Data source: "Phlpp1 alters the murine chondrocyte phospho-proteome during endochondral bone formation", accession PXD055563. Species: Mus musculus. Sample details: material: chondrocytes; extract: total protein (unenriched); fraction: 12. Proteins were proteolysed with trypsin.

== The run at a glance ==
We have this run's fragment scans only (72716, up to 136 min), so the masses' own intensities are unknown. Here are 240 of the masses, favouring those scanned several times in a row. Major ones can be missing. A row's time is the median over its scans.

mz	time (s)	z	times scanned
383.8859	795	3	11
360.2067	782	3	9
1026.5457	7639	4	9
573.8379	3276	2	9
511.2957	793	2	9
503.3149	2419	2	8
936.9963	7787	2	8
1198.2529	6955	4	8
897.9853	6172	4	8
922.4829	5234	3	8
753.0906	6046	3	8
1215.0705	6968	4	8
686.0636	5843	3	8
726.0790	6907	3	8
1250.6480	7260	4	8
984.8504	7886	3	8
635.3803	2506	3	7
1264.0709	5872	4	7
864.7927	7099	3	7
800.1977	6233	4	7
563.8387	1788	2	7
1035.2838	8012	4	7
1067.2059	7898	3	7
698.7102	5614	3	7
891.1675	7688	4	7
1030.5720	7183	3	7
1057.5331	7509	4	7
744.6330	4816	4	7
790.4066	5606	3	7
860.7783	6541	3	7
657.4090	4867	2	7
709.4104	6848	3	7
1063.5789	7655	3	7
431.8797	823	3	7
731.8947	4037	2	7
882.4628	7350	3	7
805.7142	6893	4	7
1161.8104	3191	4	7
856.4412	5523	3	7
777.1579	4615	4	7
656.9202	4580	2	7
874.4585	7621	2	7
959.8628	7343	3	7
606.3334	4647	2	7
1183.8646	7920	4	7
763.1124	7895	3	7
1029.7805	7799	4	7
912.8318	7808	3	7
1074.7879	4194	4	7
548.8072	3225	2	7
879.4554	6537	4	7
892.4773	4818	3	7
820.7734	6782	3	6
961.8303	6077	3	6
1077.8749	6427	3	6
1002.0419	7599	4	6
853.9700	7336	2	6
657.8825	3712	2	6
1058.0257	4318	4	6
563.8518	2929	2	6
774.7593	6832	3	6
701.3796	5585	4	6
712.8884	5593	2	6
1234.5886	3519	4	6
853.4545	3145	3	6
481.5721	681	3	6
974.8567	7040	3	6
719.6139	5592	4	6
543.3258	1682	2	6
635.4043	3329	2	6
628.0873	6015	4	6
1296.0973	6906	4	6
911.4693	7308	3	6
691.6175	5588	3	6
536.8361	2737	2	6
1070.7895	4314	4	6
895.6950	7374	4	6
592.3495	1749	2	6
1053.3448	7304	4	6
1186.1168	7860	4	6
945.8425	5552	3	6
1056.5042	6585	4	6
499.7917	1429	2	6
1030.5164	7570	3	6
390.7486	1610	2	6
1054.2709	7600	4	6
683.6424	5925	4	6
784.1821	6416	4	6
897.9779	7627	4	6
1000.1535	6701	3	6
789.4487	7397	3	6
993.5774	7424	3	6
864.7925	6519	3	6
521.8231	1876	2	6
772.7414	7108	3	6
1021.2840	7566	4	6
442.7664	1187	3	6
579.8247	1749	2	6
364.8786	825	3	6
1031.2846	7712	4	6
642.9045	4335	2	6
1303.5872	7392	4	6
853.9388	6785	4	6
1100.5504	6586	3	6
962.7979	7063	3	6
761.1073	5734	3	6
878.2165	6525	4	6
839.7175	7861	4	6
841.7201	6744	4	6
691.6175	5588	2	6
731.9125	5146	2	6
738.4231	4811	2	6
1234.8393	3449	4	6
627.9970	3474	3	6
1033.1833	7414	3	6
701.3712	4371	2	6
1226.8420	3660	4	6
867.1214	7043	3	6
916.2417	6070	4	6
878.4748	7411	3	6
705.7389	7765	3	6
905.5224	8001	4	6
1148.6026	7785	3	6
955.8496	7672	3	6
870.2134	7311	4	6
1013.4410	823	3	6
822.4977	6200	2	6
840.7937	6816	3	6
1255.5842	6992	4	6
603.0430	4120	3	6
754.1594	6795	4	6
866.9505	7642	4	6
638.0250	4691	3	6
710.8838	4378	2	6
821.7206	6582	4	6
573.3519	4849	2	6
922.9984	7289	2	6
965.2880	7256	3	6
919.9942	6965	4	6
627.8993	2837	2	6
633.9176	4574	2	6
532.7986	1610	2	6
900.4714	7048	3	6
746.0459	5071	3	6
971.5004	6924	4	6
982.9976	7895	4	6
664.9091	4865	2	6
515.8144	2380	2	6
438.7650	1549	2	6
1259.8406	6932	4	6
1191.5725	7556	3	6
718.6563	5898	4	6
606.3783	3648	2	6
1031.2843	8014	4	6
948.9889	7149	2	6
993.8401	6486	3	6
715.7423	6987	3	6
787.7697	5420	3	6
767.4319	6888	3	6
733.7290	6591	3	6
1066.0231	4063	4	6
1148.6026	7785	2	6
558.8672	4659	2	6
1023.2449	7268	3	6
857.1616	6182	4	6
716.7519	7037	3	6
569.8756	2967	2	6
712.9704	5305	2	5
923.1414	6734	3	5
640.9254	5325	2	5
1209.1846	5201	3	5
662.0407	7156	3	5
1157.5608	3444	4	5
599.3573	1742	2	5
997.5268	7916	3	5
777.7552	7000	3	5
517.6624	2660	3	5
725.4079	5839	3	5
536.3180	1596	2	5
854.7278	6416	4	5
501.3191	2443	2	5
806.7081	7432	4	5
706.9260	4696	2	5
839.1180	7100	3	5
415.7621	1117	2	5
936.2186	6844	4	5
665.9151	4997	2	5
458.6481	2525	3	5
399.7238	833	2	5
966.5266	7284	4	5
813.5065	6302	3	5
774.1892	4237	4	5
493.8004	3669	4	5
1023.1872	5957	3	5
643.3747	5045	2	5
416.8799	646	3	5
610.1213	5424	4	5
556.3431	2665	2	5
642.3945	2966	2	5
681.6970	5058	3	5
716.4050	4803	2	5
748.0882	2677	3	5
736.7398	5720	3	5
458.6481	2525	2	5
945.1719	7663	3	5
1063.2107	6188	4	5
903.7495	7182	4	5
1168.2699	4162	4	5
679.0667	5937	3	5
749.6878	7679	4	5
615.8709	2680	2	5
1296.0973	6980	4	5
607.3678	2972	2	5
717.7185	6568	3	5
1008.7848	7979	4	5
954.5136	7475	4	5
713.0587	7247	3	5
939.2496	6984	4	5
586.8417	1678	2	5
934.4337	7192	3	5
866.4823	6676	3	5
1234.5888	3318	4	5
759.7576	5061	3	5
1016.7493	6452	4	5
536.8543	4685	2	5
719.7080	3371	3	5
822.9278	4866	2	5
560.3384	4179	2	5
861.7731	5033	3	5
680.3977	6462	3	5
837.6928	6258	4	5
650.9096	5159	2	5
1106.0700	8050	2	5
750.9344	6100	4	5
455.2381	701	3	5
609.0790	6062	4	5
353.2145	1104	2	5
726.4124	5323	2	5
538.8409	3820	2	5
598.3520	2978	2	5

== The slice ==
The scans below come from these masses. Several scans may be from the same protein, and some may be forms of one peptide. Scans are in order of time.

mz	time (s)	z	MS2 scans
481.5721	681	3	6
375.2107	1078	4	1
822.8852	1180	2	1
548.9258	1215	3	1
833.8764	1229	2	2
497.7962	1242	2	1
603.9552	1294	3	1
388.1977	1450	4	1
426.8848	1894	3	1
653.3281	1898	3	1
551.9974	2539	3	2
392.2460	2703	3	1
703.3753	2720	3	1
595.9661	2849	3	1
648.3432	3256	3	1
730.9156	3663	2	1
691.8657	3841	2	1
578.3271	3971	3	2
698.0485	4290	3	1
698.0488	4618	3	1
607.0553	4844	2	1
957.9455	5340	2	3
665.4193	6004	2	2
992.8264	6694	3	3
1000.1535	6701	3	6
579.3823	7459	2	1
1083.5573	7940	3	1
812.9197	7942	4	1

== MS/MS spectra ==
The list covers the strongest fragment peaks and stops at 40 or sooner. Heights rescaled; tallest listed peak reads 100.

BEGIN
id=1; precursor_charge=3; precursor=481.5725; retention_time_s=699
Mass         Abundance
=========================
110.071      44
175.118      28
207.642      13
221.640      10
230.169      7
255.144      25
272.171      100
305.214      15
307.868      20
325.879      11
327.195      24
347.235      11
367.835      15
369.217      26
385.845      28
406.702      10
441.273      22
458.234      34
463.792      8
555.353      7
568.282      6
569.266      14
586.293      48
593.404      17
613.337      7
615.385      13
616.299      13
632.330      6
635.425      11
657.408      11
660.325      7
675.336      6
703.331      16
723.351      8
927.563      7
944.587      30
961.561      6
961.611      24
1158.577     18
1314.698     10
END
Assignment: unidentified

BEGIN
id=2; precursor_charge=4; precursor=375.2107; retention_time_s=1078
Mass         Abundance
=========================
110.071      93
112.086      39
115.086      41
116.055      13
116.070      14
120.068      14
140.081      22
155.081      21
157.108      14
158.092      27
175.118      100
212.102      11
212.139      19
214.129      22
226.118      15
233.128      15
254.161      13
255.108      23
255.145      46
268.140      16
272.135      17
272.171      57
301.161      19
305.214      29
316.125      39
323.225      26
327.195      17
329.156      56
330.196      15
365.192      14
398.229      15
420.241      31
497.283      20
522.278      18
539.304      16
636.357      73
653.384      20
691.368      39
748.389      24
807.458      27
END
Assignment: [+304.2071]-DDRGPPQRPR
Posterior probability: 0.99
Ions assigned: 112.086 -> imm. R-17, 155.081 -> internal GP, 157.108 -> y1-18, 158.092 -> y1-17, 175.118 -> y1, 214.129 -> internal RG, 226.118 -> internal PQ, 254.161 -> y2-18, 255.145 -> y2-17, 272.135 -> internal DR, 272.171 -> y2, 305.214 -> intact tag, 327.195 -> y5^2, 329.156 -> internal DRG, 420.241 -> b1, 539.304 -> y4-17, 636.357 -> y5-17, 653.384 -> y5, 691.368 -> b3, 748.389 -> b4, 807.458 -> y7

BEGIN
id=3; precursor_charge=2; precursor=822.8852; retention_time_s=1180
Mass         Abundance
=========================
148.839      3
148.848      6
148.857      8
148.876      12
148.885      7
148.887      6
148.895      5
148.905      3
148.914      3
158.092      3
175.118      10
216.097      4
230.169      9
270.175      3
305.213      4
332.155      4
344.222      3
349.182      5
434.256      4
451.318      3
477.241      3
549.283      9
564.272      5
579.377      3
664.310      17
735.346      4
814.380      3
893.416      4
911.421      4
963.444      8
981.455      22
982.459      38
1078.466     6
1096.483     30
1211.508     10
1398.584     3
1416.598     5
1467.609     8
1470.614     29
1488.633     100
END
Assignment: [+304.2071]-EDDASASTSQSSR
Posterior probability: 0.99
Ions assigned: 158.092 -> y1-17, 175.118 -> y1, 305.213 -> intact tag, 332.155 -> y3-17, 349.182 -> y3, 434.256 -> b1, 477.241 -> y4, 549.283 -> b2, 564.272 -> y5, 664.310 -> b3, 735.346 -> b4, 893.416 -> b6, 963.444 -> y10-18, 981.455 -> y10, 1078.466 -> y11-18, 1096.483 -> y11, 1211.508 -> y12

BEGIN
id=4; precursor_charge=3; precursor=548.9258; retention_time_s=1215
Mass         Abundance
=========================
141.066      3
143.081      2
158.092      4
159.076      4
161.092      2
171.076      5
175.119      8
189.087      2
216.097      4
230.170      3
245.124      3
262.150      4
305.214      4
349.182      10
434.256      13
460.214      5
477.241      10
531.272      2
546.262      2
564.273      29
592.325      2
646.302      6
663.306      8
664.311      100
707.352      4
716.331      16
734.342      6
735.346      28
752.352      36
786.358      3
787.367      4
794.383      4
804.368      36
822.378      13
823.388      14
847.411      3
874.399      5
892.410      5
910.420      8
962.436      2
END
Same neutral mass as scan 3, at another charge. Shared peaks include scan 3's b1, b3, b4, y1, y3, y4 and y5.
Assignment: [+304.2071]-EDDASASTSQSSR
Posterior probability: 0.99
Ions assigned: 141.066 -> internal AS-18, 158.092 -> y1-17, 159.076 -> internal AS, 161.092 -> internal ST-28, 171.076 -> internal ST-18, 175.119 -> y1, 189.087 -> internal ST, 216.097 -> internal SQ, 245.124 -> y2-17, 262.150 -> y2, 305.214 -> intact tag, 349.182 -> y3, 434.256 -> b1, 460.214 -> y4-17, 477.241 -> y4, 531.272 -> b2-18, 546.262 -> y5-18, 564.273 -> y5, 646.302 -> b3-18, 664.311 -> b3, 707.352 -> a4, 734.342 -> y7-18, 735.346 -> b4, 752.352 -> y7, 794.383 -> a5, 804.368 -> b5-18, 822.378 -> b5, 823.388 -> y8, 892.410 -> y9-18, 910.420 -> y9, 962.436 -> b7-18

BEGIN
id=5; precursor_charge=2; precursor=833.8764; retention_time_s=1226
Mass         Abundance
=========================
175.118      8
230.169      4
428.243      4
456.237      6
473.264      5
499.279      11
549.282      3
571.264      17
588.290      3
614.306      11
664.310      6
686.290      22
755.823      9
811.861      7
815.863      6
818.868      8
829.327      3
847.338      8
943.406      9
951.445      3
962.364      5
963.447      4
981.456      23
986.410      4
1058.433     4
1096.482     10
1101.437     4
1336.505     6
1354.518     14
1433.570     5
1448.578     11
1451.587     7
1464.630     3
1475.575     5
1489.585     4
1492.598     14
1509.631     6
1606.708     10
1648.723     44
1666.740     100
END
Assignment: [+304.2071]-EDDASASTSQSSR and a sodium ion in place of a proton (+21.982 Da), position not fixed by the fragments
Posterior probability: 0.40
Ions assigned: 175.118 -> y1, 428.243 -> a1, 456.237 -> b1, 571.264 -> b2, 686.290 -> b3, 963.447 -> y10-18, 981.456 -> y10, 1096.482 -> y11, 1666.740 -> parent

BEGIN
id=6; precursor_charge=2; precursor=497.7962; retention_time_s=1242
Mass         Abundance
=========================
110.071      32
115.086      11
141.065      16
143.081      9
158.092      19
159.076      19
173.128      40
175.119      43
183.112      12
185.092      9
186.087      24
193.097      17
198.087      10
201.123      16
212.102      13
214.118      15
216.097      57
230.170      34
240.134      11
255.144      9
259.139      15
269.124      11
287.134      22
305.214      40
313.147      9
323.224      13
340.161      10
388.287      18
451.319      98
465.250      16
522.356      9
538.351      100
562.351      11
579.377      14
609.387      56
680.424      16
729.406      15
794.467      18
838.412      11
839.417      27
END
Assignment: VTGGAASK[+304.2071]
Posterior probability: 0.99
Ions assigned: 173.128 -> a2, 183.112 -> b2-18, 186.087 -> internal GGA, 198.087 -> internal TGG-18, 201.123 -> b2, 216.097 -> internal TGG, 240.134 -> b3-18, 287.134 -> internal TGGA, 305.214 -> intact tag, 451.319 -> y1, 538.351 -> y2, 609.387 -> y3, 680.424 -> y4, 794.467 -> y6

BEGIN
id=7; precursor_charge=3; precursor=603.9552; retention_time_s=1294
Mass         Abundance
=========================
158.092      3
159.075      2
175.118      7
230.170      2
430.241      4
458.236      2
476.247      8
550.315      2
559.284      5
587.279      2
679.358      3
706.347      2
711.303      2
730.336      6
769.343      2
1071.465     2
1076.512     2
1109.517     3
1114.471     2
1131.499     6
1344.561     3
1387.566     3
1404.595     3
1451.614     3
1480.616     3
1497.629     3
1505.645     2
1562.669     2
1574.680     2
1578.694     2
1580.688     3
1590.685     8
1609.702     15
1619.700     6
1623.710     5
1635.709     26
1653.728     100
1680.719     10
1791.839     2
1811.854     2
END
Assignment: [+304.2071]-TGSESSQTGASATSGR with a sodium ion in place of a proton (+21.982 Da) (unlocalised)
Posterior probability: 0.40
Ions assigned: 158.092 -> y1-17, 175.118 -> y1, 550.315 -> b3, 706.347 -> y8, 1109.517 -> y12, 1387.566 -> y15-17, 1404.595 -> y15

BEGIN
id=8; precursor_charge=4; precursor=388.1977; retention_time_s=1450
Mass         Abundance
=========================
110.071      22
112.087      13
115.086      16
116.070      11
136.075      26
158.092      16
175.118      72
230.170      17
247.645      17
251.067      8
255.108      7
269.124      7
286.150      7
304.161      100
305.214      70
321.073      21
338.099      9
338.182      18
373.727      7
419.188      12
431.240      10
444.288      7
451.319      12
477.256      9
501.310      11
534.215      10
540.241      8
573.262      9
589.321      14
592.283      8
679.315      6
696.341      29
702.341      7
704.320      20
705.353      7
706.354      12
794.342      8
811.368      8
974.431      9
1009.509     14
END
Assignment: [+304.2071]-DRYDSDRYR
Posterior probability: 0.99
Ions assigned: 112.087 -> imm. R-17, 136.075 -> imm. Y, 158.092 -> y1-17, 175.118 -> y1, 247.645 -> y3^2, 305.214 -> intact tag, 338.182 -> y2, 477.256 -> y3-17, 592.283 -> y4-17, 679.315 -> y5-17, 696.341 -> y5, 794.342 -> y6-17, 811.368 -> y6, 974.431 -> y7

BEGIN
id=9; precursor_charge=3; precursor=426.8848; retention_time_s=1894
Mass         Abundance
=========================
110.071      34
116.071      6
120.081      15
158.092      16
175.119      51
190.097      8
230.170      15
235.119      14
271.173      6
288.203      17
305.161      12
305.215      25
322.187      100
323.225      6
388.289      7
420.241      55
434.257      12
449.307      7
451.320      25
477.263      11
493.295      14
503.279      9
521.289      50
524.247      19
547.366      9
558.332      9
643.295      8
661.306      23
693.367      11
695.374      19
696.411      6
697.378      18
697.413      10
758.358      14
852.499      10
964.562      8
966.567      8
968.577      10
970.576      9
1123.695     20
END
Assignment: [+304.2071]-DTPHSDFR
Posterior probability: 0.99
Ions assigned: 110.071 -> imm. H, 120.081 -> imm. F, 158.092 -> y1-17, 175.119 -> y1, 235.119 -> internal PH, 305.161 -> y2-17, 305.215 -> intact tag, 322.187 -> y2, 420.241 -> b1, 493.295 -> a2, 503.279 -> b2-18, 521.289 -> b2, 524.247 -> y4, 643.295 -> y5-18, 661.306 -> y5, 758.358 -> y6

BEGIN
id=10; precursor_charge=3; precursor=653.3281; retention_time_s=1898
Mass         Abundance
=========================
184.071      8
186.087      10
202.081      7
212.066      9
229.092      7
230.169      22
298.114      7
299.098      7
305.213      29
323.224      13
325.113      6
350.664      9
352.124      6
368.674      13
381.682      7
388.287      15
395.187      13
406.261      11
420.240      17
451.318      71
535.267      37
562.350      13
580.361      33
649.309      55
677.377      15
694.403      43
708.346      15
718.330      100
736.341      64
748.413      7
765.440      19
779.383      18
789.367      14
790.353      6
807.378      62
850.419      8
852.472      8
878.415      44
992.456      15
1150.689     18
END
Assignment: [+304.2071]-DDNSAANNSANEK[+304.2071]
Posterior probability: 0.99
Ions assigned: 184.071 -> internal NS-18, 186.087 -> internal AN, 202.081 -> internal NS, 229.092 -> internal NN, 305.213 -> intact tag, 420.240 -> b1, 451.318 -> y1, 535.267 -> b2, 562.350 -> y2-18, 580.361 -> y2, 649.309 -> b3, 677.377 -> y3-17, 694.403 -> y3, 708.346 -> a4, 718.330 -> b4-18, 736.341 -> b4, 748.413 -> y4-17, 765.440 -> y4, 779.383 -> a5, 789.367 -> b5-18, 790.353 -> b5-17, 807.378 -> b5, 850.419 -> a6, 852.472 -> y5, 878.415 -> b6, 992.456 -> b7

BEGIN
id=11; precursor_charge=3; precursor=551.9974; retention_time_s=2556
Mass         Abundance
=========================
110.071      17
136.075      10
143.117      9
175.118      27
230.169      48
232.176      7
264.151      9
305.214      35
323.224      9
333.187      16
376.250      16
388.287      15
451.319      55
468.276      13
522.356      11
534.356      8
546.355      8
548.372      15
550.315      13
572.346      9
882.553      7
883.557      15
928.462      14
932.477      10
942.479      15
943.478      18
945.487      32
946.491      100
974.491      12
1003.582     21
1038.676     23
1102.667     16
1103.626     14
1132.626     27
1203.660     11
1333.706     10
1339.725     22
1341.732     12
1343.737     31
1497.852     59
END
Assignment: [+304.2071]-RQVSVEEAK[+304.2071]
Posterior probability: 0.90
Ions assigned: 305.214 -> intact tag, 451.319 -> y1, 522.356 -> y2, 572.346 -> b2-17, 1003.582 -> b6, 1132.626 -> b7, 1203.660 -> b8

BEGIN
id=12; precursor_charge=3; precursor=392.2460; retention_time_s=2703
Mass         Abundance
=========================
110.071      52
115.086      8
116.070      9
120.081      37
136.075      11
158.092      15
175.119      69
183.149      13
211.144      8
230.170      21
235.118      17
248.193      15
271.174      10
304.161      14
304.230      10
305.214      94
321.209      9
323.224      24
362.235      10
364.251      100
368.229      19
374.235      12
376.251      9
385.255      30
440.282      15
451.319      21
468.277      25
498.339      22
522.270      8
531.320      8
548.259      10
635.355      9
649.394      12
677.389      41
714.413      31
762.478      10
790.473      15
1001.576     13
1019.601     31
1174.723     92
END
Assignment: [+304.2071]-RSELPLR
Posterior probability: 0.50
Alternatives: [+304.2071]-RSELPIR (0.50)
The I/L forms fit the peaks equally well.
Ions assigned for the first candidate: 158.092 -> y1-17, 175.119 -> y1, 271.174 -> y2-17, 305.214 -> intact tag, 368.229 -> y3-17, 385.255 -> y3, 498.339 -> y4, 531.320 -> b2-17, 649.394 -> a3, 677.389 -> b3, 714.413 -> y6, 762.478 -> a4, 790.473 -> b4, 1174.723 -> parent

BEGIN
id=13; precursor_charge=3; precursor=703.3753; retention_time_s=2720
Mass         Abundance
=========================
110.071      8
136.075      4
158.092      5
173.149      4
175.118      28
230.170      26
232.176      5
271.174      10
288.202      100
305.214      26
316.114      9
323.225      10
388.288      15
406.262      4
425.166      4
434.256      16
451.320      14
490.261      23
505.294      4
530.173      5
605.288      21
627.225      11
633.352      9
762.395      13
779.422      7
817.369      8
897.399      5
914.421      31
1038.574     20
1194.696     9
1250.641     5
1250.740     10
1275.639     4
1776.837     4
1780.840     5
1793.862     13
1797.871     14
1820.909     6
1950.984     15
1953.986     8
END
Assignment: [+304.2071]-EAQEK[+304.2071]PPDDSDLR
Posterior probability: 0.99
Ions assigned: 158.092 -> y1-17, 175.118 -> y1, 271.174 -> y2-17, 288.202 -> y2, 305.214 -> intact tag, 406.262 -> a1, 425.166 -> internal PPDD, 434.256 -> b1, 490.261 -> y4, 505.294 -> b2, 530.173 -> internal PDDSD, 605.288 -> y5, 627.225 -> internal PPDDSD, 633.352 -> b3, 762.395 -> b4, 817.369 -> y7, 897.399 -> y8-17, 914.421 -> y8, 1194.696 -> b5, 1820.909 -> b11

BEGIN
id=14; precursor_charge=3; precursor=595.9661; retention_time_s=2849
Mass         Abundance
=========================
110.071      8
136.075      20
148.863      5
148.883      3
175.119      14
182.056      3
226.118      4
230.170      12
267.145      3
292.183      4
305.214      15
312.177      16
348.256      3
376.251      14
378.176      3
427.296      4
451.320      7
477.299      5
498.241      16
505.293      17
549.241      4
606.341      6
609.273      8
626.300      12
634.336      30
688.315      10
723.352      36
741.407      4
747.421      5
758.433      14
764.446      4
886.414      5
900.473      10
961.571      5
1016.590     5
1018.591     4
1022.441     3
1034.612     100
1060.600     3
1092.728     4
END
Assignment: [+304.2071]-AEELH[+15.9949]YPQGEHR
Posterior probability: 0.90
Ions assigned: 110.071 -> imm. H, 136.075 -> imm. Y, 175.119 -> y1, 226.118 -> internal PQ, 267.145 -> internal LH[+15.9949], 305.214 -> intact tag, 312.177 -> y2, 348.256 -> a1, 376.251 -> b1, 477.299 -> a2, 498.241 -> y4, 505.293 -> b2, 549.241 -> internal PQGEH, 606.341 -> a3, 609.273 -> y5-17, 626.300 -> y5, 634.336 -> b3, 723.352 -> y6, 747.421 -> b4, 886.414 -> y7, 900.473 -> b5, 1022.441 -> y8-17

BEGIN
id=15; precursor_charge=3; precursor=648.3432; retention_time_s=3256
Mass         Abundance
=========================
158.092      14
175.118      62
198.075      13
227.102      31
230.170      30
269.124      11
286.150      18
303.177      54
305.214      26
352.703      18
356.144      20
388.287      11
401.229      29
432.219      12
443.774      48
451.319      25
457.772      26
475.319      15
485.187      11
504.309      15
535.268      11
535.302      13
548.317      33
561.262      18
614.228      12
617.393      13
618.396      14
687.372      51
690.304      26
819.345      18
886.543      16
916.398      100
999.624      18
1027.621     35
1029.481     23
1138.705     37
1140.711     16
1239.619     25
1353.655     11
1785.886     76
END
Assignment: [+304.2071]-RENPLLPEEEEQR
Posterior probability: 0.99
Ions assigned: 158.092 -> y1-17, 175.118 -> y1, 227.102 -> internal PE, 286.150 -> y2-17, 303.177 -> y2, 305.214 -> intact tag, 352.703 -> b3^2, 356.144 -> internal PEE, 401.229 -> b4^2, 432.219 -> y3, 457.772 -> b5^2, 485.187 -> internal PEEE, 561.262 -> y4, 614.228 -> internal PEEEE, 687.372 -> b3-17, 690.304 -> y5, 819.345 -> y6, 916.398 -> y7, 999.624 -> a6, 1027.621 -> b6, 1029.481 -> y8, 1239.619 -> y10, 1353.655 -> y11

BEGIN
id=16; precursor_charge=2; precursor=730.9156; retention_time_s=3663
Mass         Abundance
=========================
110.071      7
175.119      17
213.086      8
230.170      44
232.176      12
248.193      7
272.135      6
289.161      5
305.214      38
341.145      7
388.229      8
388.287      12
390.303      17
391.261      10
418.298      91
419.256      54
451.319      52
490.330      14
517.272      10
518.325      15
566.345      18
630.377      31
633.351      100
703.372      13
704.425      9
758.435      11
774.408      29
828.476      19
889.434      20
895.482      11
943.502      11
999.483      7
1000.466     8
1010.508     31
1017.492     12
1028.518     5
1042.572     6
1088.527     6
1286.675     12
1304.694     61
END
Assignment: [+304.2071]-NVDVYDK[+304.2071]
Posterior probability: 0.98
Ions assigned: 305.214 -> intact tag, 391.261 -> a1, 419.256 -> b1, 451.319 -> y1, 490.330 -> a2, 518.325 -> b2, 566.345 -> y2, 633.351 -> b3, 828.476 -> y4, 895.482 -> b5, 943.502 -> y5, 1010.508 -> b6, 1042.572 -> y6
Probably mixed in: [+304.2071]-LPDQQDTAQDASVEVNR (3+, m/z 730.70): 175.119 -> y1, 289.161 -> y2, 388.229 -> y3, 517.272 -> y4, 630.377 -> b3, 703.372 -> y6, 758.435 -> b4, 774.408 -> y7, 889.434 -> y8, 1017.492 -> y9, 1088.527 -> y10

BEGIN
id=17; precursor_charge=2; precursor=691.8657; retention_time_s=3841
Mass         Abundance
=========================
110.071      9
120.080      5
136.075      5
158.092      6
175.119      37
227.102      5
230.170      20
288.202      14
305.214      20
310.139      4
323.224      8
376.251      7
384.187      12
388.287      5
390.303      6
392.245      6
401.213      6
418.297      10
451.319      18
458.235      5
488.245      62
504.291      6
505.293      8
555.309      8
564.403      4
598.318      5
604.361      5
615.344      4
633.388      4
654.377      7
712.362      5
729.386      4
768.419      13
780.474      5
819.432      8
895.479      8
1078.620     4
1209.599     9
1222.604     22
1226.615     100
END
Assignment: [+304.2071]-LQSFDSPER
Posterior probability: 0.99
Ions assigned: 120.080 -> imm. F, 158.092 -> y1-17, 175.119 -> y1, 305.214 -> intact tag, 384.187 -> y3-17, 390.303 -> a1, 401.213 -> y3, 418.297 -> b1, 488.245 -> y4, 633.388 -> b3, 895.479 -> b5

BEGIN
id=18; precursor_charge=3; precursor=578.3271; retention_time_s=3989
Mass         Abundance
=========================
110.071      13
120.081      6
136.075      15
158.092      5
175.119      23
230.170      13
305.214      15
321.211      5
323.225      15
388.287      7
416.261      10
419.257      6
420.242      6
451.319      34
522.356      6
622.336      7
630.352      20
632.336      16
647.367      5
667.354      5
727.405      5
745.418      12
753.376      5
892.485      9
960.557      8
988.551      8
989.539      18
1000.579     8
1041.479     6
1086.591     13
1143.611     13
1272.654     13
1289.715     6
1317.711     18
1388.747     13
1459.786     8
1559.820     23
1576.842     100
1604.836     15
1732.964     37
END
Assignment: [+304.2071]-REGPPFISEAAVR
Posterior probability: 0.99
Ions assigned: 120.081 -> imm. F, 158.092 -> y1-17, 175.119 -> y1, 305.214 -> intact tag, 416.261 -> y4, 630.352 -> b3-17, 632.336 -> y6, 727.405 -> b4-17, 745.418 -> y7, 892.485 -> y8, 960.557 -> a6, 988.551 -> b6, 989.539 -> y9, 1086.591 -> y10, 1143.611 -> y11, 1272.654 -> y12, 1289.715 -> a9, 1317.711 -> b9, 1388.747 -> b10, 1459.786 -> b11, 1732.964 -> parent

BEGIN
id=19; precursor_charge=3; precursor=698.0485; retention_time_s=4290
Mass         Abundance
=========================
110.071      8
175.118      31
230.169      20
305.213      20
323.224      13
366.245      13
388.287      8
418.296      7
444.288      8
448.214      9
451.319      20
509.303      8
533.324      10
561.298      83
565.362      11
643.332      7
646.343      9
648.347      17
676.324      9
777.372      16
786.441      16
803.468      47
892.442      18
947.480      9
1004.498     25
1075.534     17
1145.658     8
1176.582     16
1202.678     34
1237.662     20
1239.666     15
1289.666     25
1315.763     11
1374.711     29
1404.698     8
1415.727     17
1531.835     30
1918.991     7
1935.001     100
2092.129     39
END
Assignment: [+304.2071]-RVQDLTAGGITDIGSER
Posterior probability: 0.99
Ions assigned: 175.118 -> y1, 305.213 -> intact tag, 448.214 -> y4, 509.303 -> b6^2, 561.298 -> y5, 676.324 -> y6, 777.372 -> y7, 786.441 -> b4-17, 803.468 -> b4, 947.480 -> y9, 1004.498 -> y10, 1075.534 -> y11, 1145.658 -> b8, 1176.582 -> y12, 1202.678 -> b9, 1289.666 -> y13, 1315.763 -> b10, 1404.698 -> y14, 1531.835 -> b12, 2092.129 -> parent

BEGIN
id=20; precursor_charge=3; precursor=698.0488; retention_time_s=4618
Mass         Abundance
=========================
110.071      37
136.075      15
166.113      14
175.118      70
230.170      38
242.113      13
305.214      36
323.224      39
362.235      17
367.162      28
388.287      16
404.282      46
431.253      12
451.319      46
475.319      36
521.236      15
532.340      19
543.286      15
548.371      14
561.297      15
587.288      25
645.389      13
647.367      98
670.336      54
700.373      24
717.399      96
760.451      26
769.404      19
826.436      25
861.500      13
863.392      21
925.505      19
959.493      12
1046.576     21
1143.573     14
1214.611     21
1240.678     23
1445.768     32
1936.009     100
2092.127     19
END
Assignment: [+304.2071]-VQDLTAGGITDIGSERR
Posterior probability: 0.99
Ions assigned: 166.113 -> y2^2, 175.118 -> y1, 305.214 -> intact tag, 404.282 -> b1, 532.340 -> b2, 543.286 -> y10-18^2, 587.288 -> y5-17, 647.367 -> b3, 700.373 -> y6-17, 717.399 -> y6, 760.451 -> b4, 861.500 -> b5, 1046.576 -> b8, 1143.573 -> y11-17, 1214.611 -> y12-17, 1445.768 -> y14, 2092.127 -> parent

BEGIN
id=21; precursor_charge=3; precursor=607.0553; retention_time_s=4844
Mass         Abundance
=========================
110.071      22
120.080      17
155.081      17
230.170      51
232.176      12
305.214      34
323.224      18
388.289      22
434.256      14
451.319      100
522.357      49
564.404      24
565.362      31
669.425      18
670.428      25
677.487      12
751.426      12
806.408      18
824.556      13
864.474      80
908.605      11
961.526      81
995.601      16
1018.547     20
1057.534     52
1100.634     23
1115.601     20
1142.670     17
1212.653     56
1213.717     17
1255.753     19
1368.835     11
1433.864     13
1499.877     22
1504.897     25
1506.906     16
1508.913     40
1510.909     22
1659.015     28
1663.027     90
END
Assignment: [+304.2071]-EK[+304.2071]EFLLK[+304.2071]
Posterior probability: 0.99
Ions assigned: 120.080 -> imm. F, 305.214 -> intact tag, 434.256 -> b1, 451.319 -> y1, 564.404 -> y2, 677.487 -> y3, 824.556 -> y4, 995.601 -> b3, 1142.670 -> b4, 1255.753 -> b5, 1368.835 -> b6

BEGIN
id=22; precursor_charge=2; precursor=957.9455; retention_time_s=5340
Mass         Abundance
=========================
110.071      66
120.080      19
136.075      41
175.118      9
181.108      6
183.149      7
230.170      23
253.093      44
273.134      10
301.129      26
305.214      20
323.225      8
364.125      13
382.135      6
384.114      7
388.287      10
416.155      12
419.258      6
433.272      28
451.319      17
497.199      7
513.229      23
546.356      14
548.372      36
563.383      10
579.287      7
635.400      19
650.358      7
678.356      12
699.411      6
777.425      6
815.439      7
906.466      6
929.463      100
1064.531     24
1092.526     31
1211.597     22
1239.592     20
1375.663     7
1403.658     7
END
Assignment: [+304.2071]-QLH[+15.9949]DDYFYHDEL
Posterior probability: 0.90
Ions assigned: 110.071 -> imm. H, 120.080 -> imm. F, 136.075 -> imm. Y, 253.093 -> internal HD, 273.134 -> internal YH-28, 301.129 -> internal YH, 305.214 -> intact tag, 364.125 -> internal HDE-18, 382.135 -> internal HDE, 384.114 -> internal H[+15.9949]DD, 416.155 -> internal YHD, 433.272 -> b1, 497.199 -> internal LH[+15.9949]DD, 513.229 -> y4, 546.356 -> b2, 699.411 -> b3, 929.463 -> b5, 1064.531 -> a6, 1092.526 -> b6, 1211.597 -> a7, 1239.592 -> b7

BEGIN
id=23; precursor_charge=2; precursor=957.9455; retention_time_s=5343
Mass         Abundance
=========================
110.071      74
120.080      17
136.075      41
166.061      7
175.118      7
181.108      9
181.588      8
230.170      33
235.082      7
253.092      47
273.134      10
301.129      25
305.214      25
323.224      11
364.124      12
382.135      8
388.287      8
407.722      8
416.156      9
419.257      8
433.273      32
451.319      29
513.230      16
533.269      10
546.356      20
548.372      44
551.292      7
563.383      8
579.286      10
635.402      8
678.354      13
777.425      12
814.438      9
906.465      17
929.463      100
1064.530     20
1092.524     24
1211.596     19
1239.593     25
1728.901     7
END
Same precursor as scan 22 and at about the same time. The peaks in common include scan 22's b1, b2, b5, b6, b7 and y4.
Assignment: [+304.2071]-QLH[+15.9949]DDYFYHDEL
Posterior probability: 0.75
Ions assigned: 110.071 -> imm. H, 120.080 -> imm. F, 136.075 -> imm. Y, 253.092 -> internal HD, 273.134 -> internal YH-28, 301.129 -> internal YH, 305.214 -> intact tag, 364.124 -> internal HDE-18, 382.135 -> internal HDE, 416.156 -> internal YHD, 433.273 -> b1, 513.230 -> y4, 546.356 -> b2, 814.438 -> b4, 929.463 -> b5, 1064.530 -> a6, 1092.524 -> b6, 1211.596 -> a7, 1239.593 -> b7

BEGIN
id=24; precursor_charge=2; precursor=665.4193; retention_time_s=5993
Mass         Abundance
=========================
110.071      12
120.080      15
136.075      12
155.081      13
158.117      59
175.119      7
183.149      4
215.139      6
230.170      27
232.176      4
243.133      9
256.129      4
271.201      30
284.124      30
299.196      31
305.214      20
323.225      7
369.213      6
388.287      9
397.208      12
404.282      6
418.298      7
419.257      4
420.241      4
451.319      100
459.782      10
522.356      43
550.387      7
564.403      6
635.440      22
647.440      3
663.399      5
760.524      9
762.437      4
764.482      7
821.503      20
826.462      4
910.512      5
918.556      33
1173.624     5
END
Assignment: LEVDIPLVK[+304.2071]
Posterior probability: 0.99
Ions assigned: 215.139 -> a2, 243.133 -> b2, 305.214 -> intact tag, 451.319 -> y1, 550.387 -> y2, 760.524 -> y4, 762.437 -> b7-18

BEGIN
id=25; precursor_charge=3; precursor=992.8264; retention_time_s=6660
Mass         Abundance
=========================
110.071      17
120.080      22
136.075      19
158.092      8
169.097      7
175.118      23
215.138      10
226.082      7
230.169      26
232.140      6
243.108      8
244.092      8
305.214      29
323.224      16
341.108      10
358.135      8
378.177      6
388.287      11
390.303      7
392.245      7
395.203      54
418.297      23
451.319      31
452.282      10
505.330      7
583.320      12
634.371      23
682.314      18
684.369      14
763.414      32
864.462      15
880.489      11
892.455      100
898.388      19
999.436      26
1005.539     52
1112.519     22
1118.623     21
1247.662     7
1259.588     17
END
Assignment: [+304.2071]-LSEEEILENQDLFLTSEATDYGR
Posterior probability: 0.99
Ions assigned: 120.080 -> imm. F, 136.075 -> imm. Y, 158.092 -> y1-17, 175.118 -> y1, 215.138 -> internal LT, 226.082 -> internal EN-18, 232.140 -> y2, 243.108 -> internal NQ, 244.092 -> internal EN, 305.214 -> intact tag, 358.135 -> internal NQD, 378.177 -> y3-17, 390.303 -> a1, 395.203 -> y3, 418.297 -> b1, 505.330 -> b2, 634.371 -> b3, 682.314 -> y6, 763.414 -> b4, 864.462 -> a5, 892.455 -> b5, 898.388 -> y8, 999.436 -> y9, 1005.539 -> b6, 1112.519 -> y10, 1118.623 -> b7, 1247.662 -> b8, 1259.588 -> y11

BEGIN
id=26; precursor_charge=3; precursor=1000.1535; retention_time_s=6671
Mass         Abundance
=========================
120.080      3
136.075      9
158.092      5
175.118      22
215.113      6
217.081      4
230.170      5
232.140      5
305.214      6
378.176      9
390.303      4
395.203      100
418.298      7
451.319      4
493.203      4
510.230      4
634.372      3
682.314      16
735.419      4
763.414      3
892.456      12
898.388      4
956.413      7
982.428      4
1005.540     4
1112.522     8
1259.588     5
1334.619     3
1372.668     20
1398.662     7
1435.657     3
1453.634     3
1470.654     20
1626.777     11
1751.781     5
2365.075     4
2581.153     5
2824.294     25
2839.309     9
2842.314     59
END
Compared with scan 25, the neutral mass is about 21.98 Da heavier. Recurring here: scan 25's b6, y1, y2, y3, y6, y8, y10 and y11.
Assignment: [+304.2071]-LSEEEILENQDLFLTSEATDYGR with a sodium ion in place of a proton (+21.982 Da) (unlocalised)
Posterior probability: 0.90
Ions assigned: 120.080 -> imm. F, 136.075 -> imm. Y, 158.092 -> y1-17, 175.118 -> y1, 215.113 -> y2-17, 217.081 -> internal SE, 232.140 -> y2, 305.214 -> intact tag, 378.176 -> y3-17, 390.303 -> a1, 395.203 -> y3, 418.298 -> b1, 493.203 -> y4-17, 510.230 -> y4, 634.372 -> b3, 682.314 -> y6, 735.419 -> a4, 763.414 -> b4, 892.456 -> b5, 898.388 -> y8, 1005.540 -> b6, 1112.522 -> y10, 1259.588 -> y11, 1372.668 -> y12, 1626.777 -> b11, 1751.781 -> y15, 2365.075 -> y20, 2581.153 -> y22

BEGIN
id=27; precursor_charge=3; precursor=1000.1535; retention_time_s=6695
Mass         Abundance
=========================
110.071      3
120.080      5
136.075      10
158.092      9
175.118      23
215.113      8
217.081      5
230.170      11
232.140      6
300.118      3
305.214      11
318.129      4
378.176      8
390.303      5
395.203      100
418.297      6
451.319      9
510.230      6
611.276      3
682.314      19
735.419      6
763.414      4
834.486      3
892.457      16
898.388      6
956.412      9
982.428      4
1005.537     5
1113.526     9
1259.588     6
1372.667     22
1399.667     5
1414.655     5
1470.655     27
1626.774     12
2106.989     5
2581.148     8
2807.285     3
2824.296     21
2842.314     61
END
Same precursor as scan 26 and at about the same time. A modification may sit on another residue here, which would move the fragments between the two sites. Recurring here: that scan's y2, y3, y4, y6, y8, y11, y12 and y22.
Assignment: [+304.2071]-LSEEEILENQDLFLTSEATDYGR + a sodium ion in place of a proton (+21.982 Da) (site open)
Posterior probability: 0.90
Ions assigned: 120.080 -> imm. F, 136.075 -> imm. Y, 158.092 -> y1-17, 175.118 -> y1, 215.113 -> y2-17, 217.081 -> internal SE, 232.140 -> y2, 300.118 -> internal TSE-18, 305.214 -> intact tag, 318.129 -> internal TSE, 378.176 -> y3-17, 390.303 -> a1, 395.203 -> y3, 418.297 -> b1, 510.230 -> y4, 611.276 -> y5, 682.314 -> y6, 735.419 -> a4, 763.414 -> b4, 892.457 -> b5, 898.388 -> y8, 1005.537 -> b6, 1259.588 -> y11, 1372.667 -> y12, 1626.774 -> b11, 2106.989 -> y18, 2581.148 -> y22, 2807.285 -> b22-17

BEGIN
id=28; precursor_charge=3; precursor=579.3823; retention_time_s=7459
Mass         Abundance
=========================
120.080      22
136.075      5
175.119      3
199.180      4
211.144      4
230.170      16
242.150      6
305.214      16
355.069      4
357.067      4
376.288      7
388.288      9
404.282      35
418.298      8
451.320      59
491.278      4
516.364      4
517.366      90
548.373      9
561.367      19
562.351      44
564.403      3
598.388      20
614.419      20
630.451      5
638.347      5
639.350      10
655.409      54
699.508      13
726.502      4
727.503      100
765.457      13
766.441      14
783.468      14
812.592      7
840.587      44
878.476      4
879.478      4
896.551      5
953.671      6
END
Assignment: [+304.2071]-VIPLIIQGFK[+304.2071]
Posterior probability: 0.99
Ions assigned: 120.080 -> imm. F, 211.144 -> internal IP, 242.150 -> internal IQ, 305.214 -> intact tag, 376.288 -> a1, 404.282 -> b1, 451.320 -> y1, 517.366 -> b2, 598.388 -> y2, 614.419 -> b3, 655.409 -> y3, 699.508 -> a4, 727.503 -> b4, 765.457 -> y4-18, 766.441 -> y4-17, 783.468 -> y4, 812.592 -> a5, 840.587 -> b5, 896.551 -> y5, 953.671 -> b6

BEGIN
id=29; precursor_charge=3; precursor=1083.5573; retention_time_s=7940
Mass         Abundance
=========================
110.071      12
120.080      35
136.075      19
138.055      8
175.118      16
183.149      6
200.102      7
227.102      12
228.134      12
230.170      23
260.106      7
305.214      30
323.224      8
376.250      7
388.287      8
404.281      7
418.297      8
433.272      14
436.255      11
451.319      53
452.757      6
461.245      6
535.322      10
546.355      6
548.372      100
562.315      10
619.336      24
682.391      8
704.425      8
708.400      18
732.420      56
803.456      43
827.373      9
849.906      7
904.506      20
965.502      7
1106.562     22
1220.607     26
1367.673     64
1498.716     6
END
Assignment: [+304.2071]-QEGIATSDNFMQAFLNVLEQC[+57.0215]PK[+304.2071]
Posterior probability: 0.99
Ions assigned: 120.080 -> imm. F, 200.102 -> internal QA, 228.134 -> internal LN, 260.106 -> internal MQ, 305.214 -> intact tag, 433.272 -> b1, 451.319 -> y1, 548.372 -> y2, 562.315 -> b2, 619.336 -> b3, 704.425 -> a4, 708.400 -> y3, 732.420 -> b4, 803.456 -> b5, 904.506 -> b6, 965.502 -> y5, 1106.562 -> b8, 1220.607 -> b9, 1367.673 -> b10, 1498.716 -> b11

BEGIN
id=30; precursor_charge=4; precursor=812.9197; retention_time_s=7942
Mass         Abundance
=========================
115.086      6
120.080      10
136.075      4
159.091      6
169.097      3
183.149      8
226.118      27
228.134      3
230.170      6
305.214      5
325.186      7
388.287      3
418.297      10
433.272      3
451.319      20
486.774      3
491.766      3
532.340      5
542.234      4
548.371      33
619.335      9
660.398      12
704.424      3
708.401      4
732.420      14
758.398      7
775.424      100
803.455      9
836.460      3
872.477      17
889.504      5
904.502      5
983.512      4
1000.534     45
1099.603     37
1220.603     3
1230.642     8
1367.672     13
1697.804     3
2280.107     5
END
Same neutral mass as scan 29, in a different charge state and at about the same time. Recurring here: scan 29's b4, b5, b6, b9, b10, y1, y2 and y3.
Assignment: [+304.2071]-QEGIATSDNFMQAFLNVLEQC[+57.0215]PK[+304.2071]
Posterior probability: 0.99
Ions assigned: 120.080 -> imm. F, 305.214 -> intact tag, 433.272 -> b1, 451.319 -> y1, 548.371 -> y2, 619.335 -> b3, 704.424 -> a4, 708.401 -> y3, 732.420 -> b4, 803.455 -> b5, 836.460 -> y4, 904.502 -> b6, 1220.603 -> b9, 1367.672 -> b10, 1697.804 -> b13

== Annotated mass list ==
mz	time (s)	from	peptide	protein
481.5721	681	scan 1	unknown	-
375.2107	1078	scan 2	[+304.2071]-DDRGPPQRPR	Eif4b
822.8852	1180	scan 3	[+304.2071]-EDDASASTSQSSR	Eif4b
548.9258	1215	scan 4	[+304.2071]-EDDASASTSQSSR	Eif4b
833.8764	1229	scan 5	[+304.2071]-EDDASASTSQSSR plus a sodium ion in place of a proton (+21.982 Da), site not determined (only a guess)	Eif4b, if the peptide is right
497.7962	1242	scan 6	VTGGAASK[+304.2071]	Rpl35
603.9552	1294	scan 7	[+304.2071]-TGSESSQTGASATSGR, carrying a sodium ion in place of a proton (+21.982 Da) at an undetermined site (only a guess)	Eif4b, if the peptide is right
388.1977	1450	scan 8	[+304.2071]-DRYDSDRYR	Eif4b
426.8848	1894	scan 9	[+304.2071]-DTPHSDFR	Rbm6
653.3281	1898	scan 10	[+304.2071]-DDNSAANNSANEK[+304.2071]	Eif4g2
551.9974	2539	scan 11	[+304.2071]-RQVSVEEAK[+304.2071]	Rala
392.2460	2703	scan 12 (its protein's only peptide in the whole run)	[+304.2071]-RSELPLR (I or L uncertain)	Spmap2l (or a close relative) (rests on one peptide)
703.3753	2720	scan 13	[+304.2071]-EAQEK[+304.2071]PPDDSDLR	Arhgap18
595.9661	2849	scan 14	[+304.2071]-AEELH[+15.9949]YPQGEHR	Rcn2
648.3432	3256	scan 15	[+304.2071]-RENPLLPEEEEQR	Eif4g2
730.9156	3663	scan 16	[+304.2071]-NVDVYDK[+304.2071]	Eif4g2
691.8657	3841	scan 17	[+304.2071]-LQSFDSPER	Rbm6
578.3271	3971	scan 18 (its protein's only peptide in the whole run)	[+304.2071]-REGPPFISEAAVR	Emc6 (rests on one peptide)
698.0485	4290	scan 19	[+304.2071]-RVQDLTAGGITDIGSER	Txlna
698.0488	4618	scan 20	[+304.2071]-VQDLTAGGITDIGSERR	Txlna
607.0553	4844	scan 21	[+304.2071]-EK[+304.2071]EFLLK[+304.2071]	Txlna
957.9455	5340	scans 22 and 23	[+304.2071]-QLH[+15.9949]DDYFYHDEL	Rcn2
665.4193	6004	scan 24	LEVDIPLVK[+304.2071]	Eif4g2
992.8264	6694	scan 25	[+304.2071]-LSEEEILENQDLFLTSEATDYGR	Rcn2
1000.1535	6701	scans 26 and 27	[+304.2071]-LSEEEILENQDLFLTSEATDYGR with a sodium ion in place of a proton (+21.982 Da) (unlocalised)	Rcn2
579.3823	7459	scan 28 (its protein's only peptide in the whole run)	[+304.2071]-VIPLIIQGFK[+304.2071]	Sephs1 (rests on one peptide)
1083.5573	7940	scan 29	[+304.2071]-QEGIATSDNFMQAFLNVLEQC[+57.0215]PK[+304.2071]	Eif4g2
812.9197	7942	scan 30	[+304.2071]-QEGIATSDNFMQAFLNVLEQC[+57.0215]PK[+304.2071]	Eif4g2

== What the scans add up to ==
- Scans 2, 3, 4 and 8: 3 peptides of Eukaryotic translation initiation factor 4B (Eif4b, Q8BGD9). These scans cover residues 226-234, 324-333 and 344-356 of its 611 residues. Scans 5 and 7 may belong here too.
- Scans 9 and 17: 2 peptides of RNA binding motif protein 6 (Rbm6, S4R1W5). These scans cover residues 251-258 and 1015-1023 of its 1118 residues.
- Scans 10, 15, 16, 24, 29 and 30: 5 peptides of Eukaryotic translation initiation factor 4 gamma 2 (Eif4g2, Q62448). These scans cover residues 59-71, 181-200 and 608-639 of its 906 residues.
- Scans 14, 22, 25, 26 and 27: 3 peptides of Reticulocalbin-2 (Rcn2, Q8BP92). These scans cover residues 28-39 and 286-320 of its 320 residues. Scan 23 may belong here too.
- Scans 19, 20 and 21: 3 peptides of Alpha-taxilin (Txlna, Q6PAM1). These scans cover residues 358-364 and 484-501 of its 554 residues.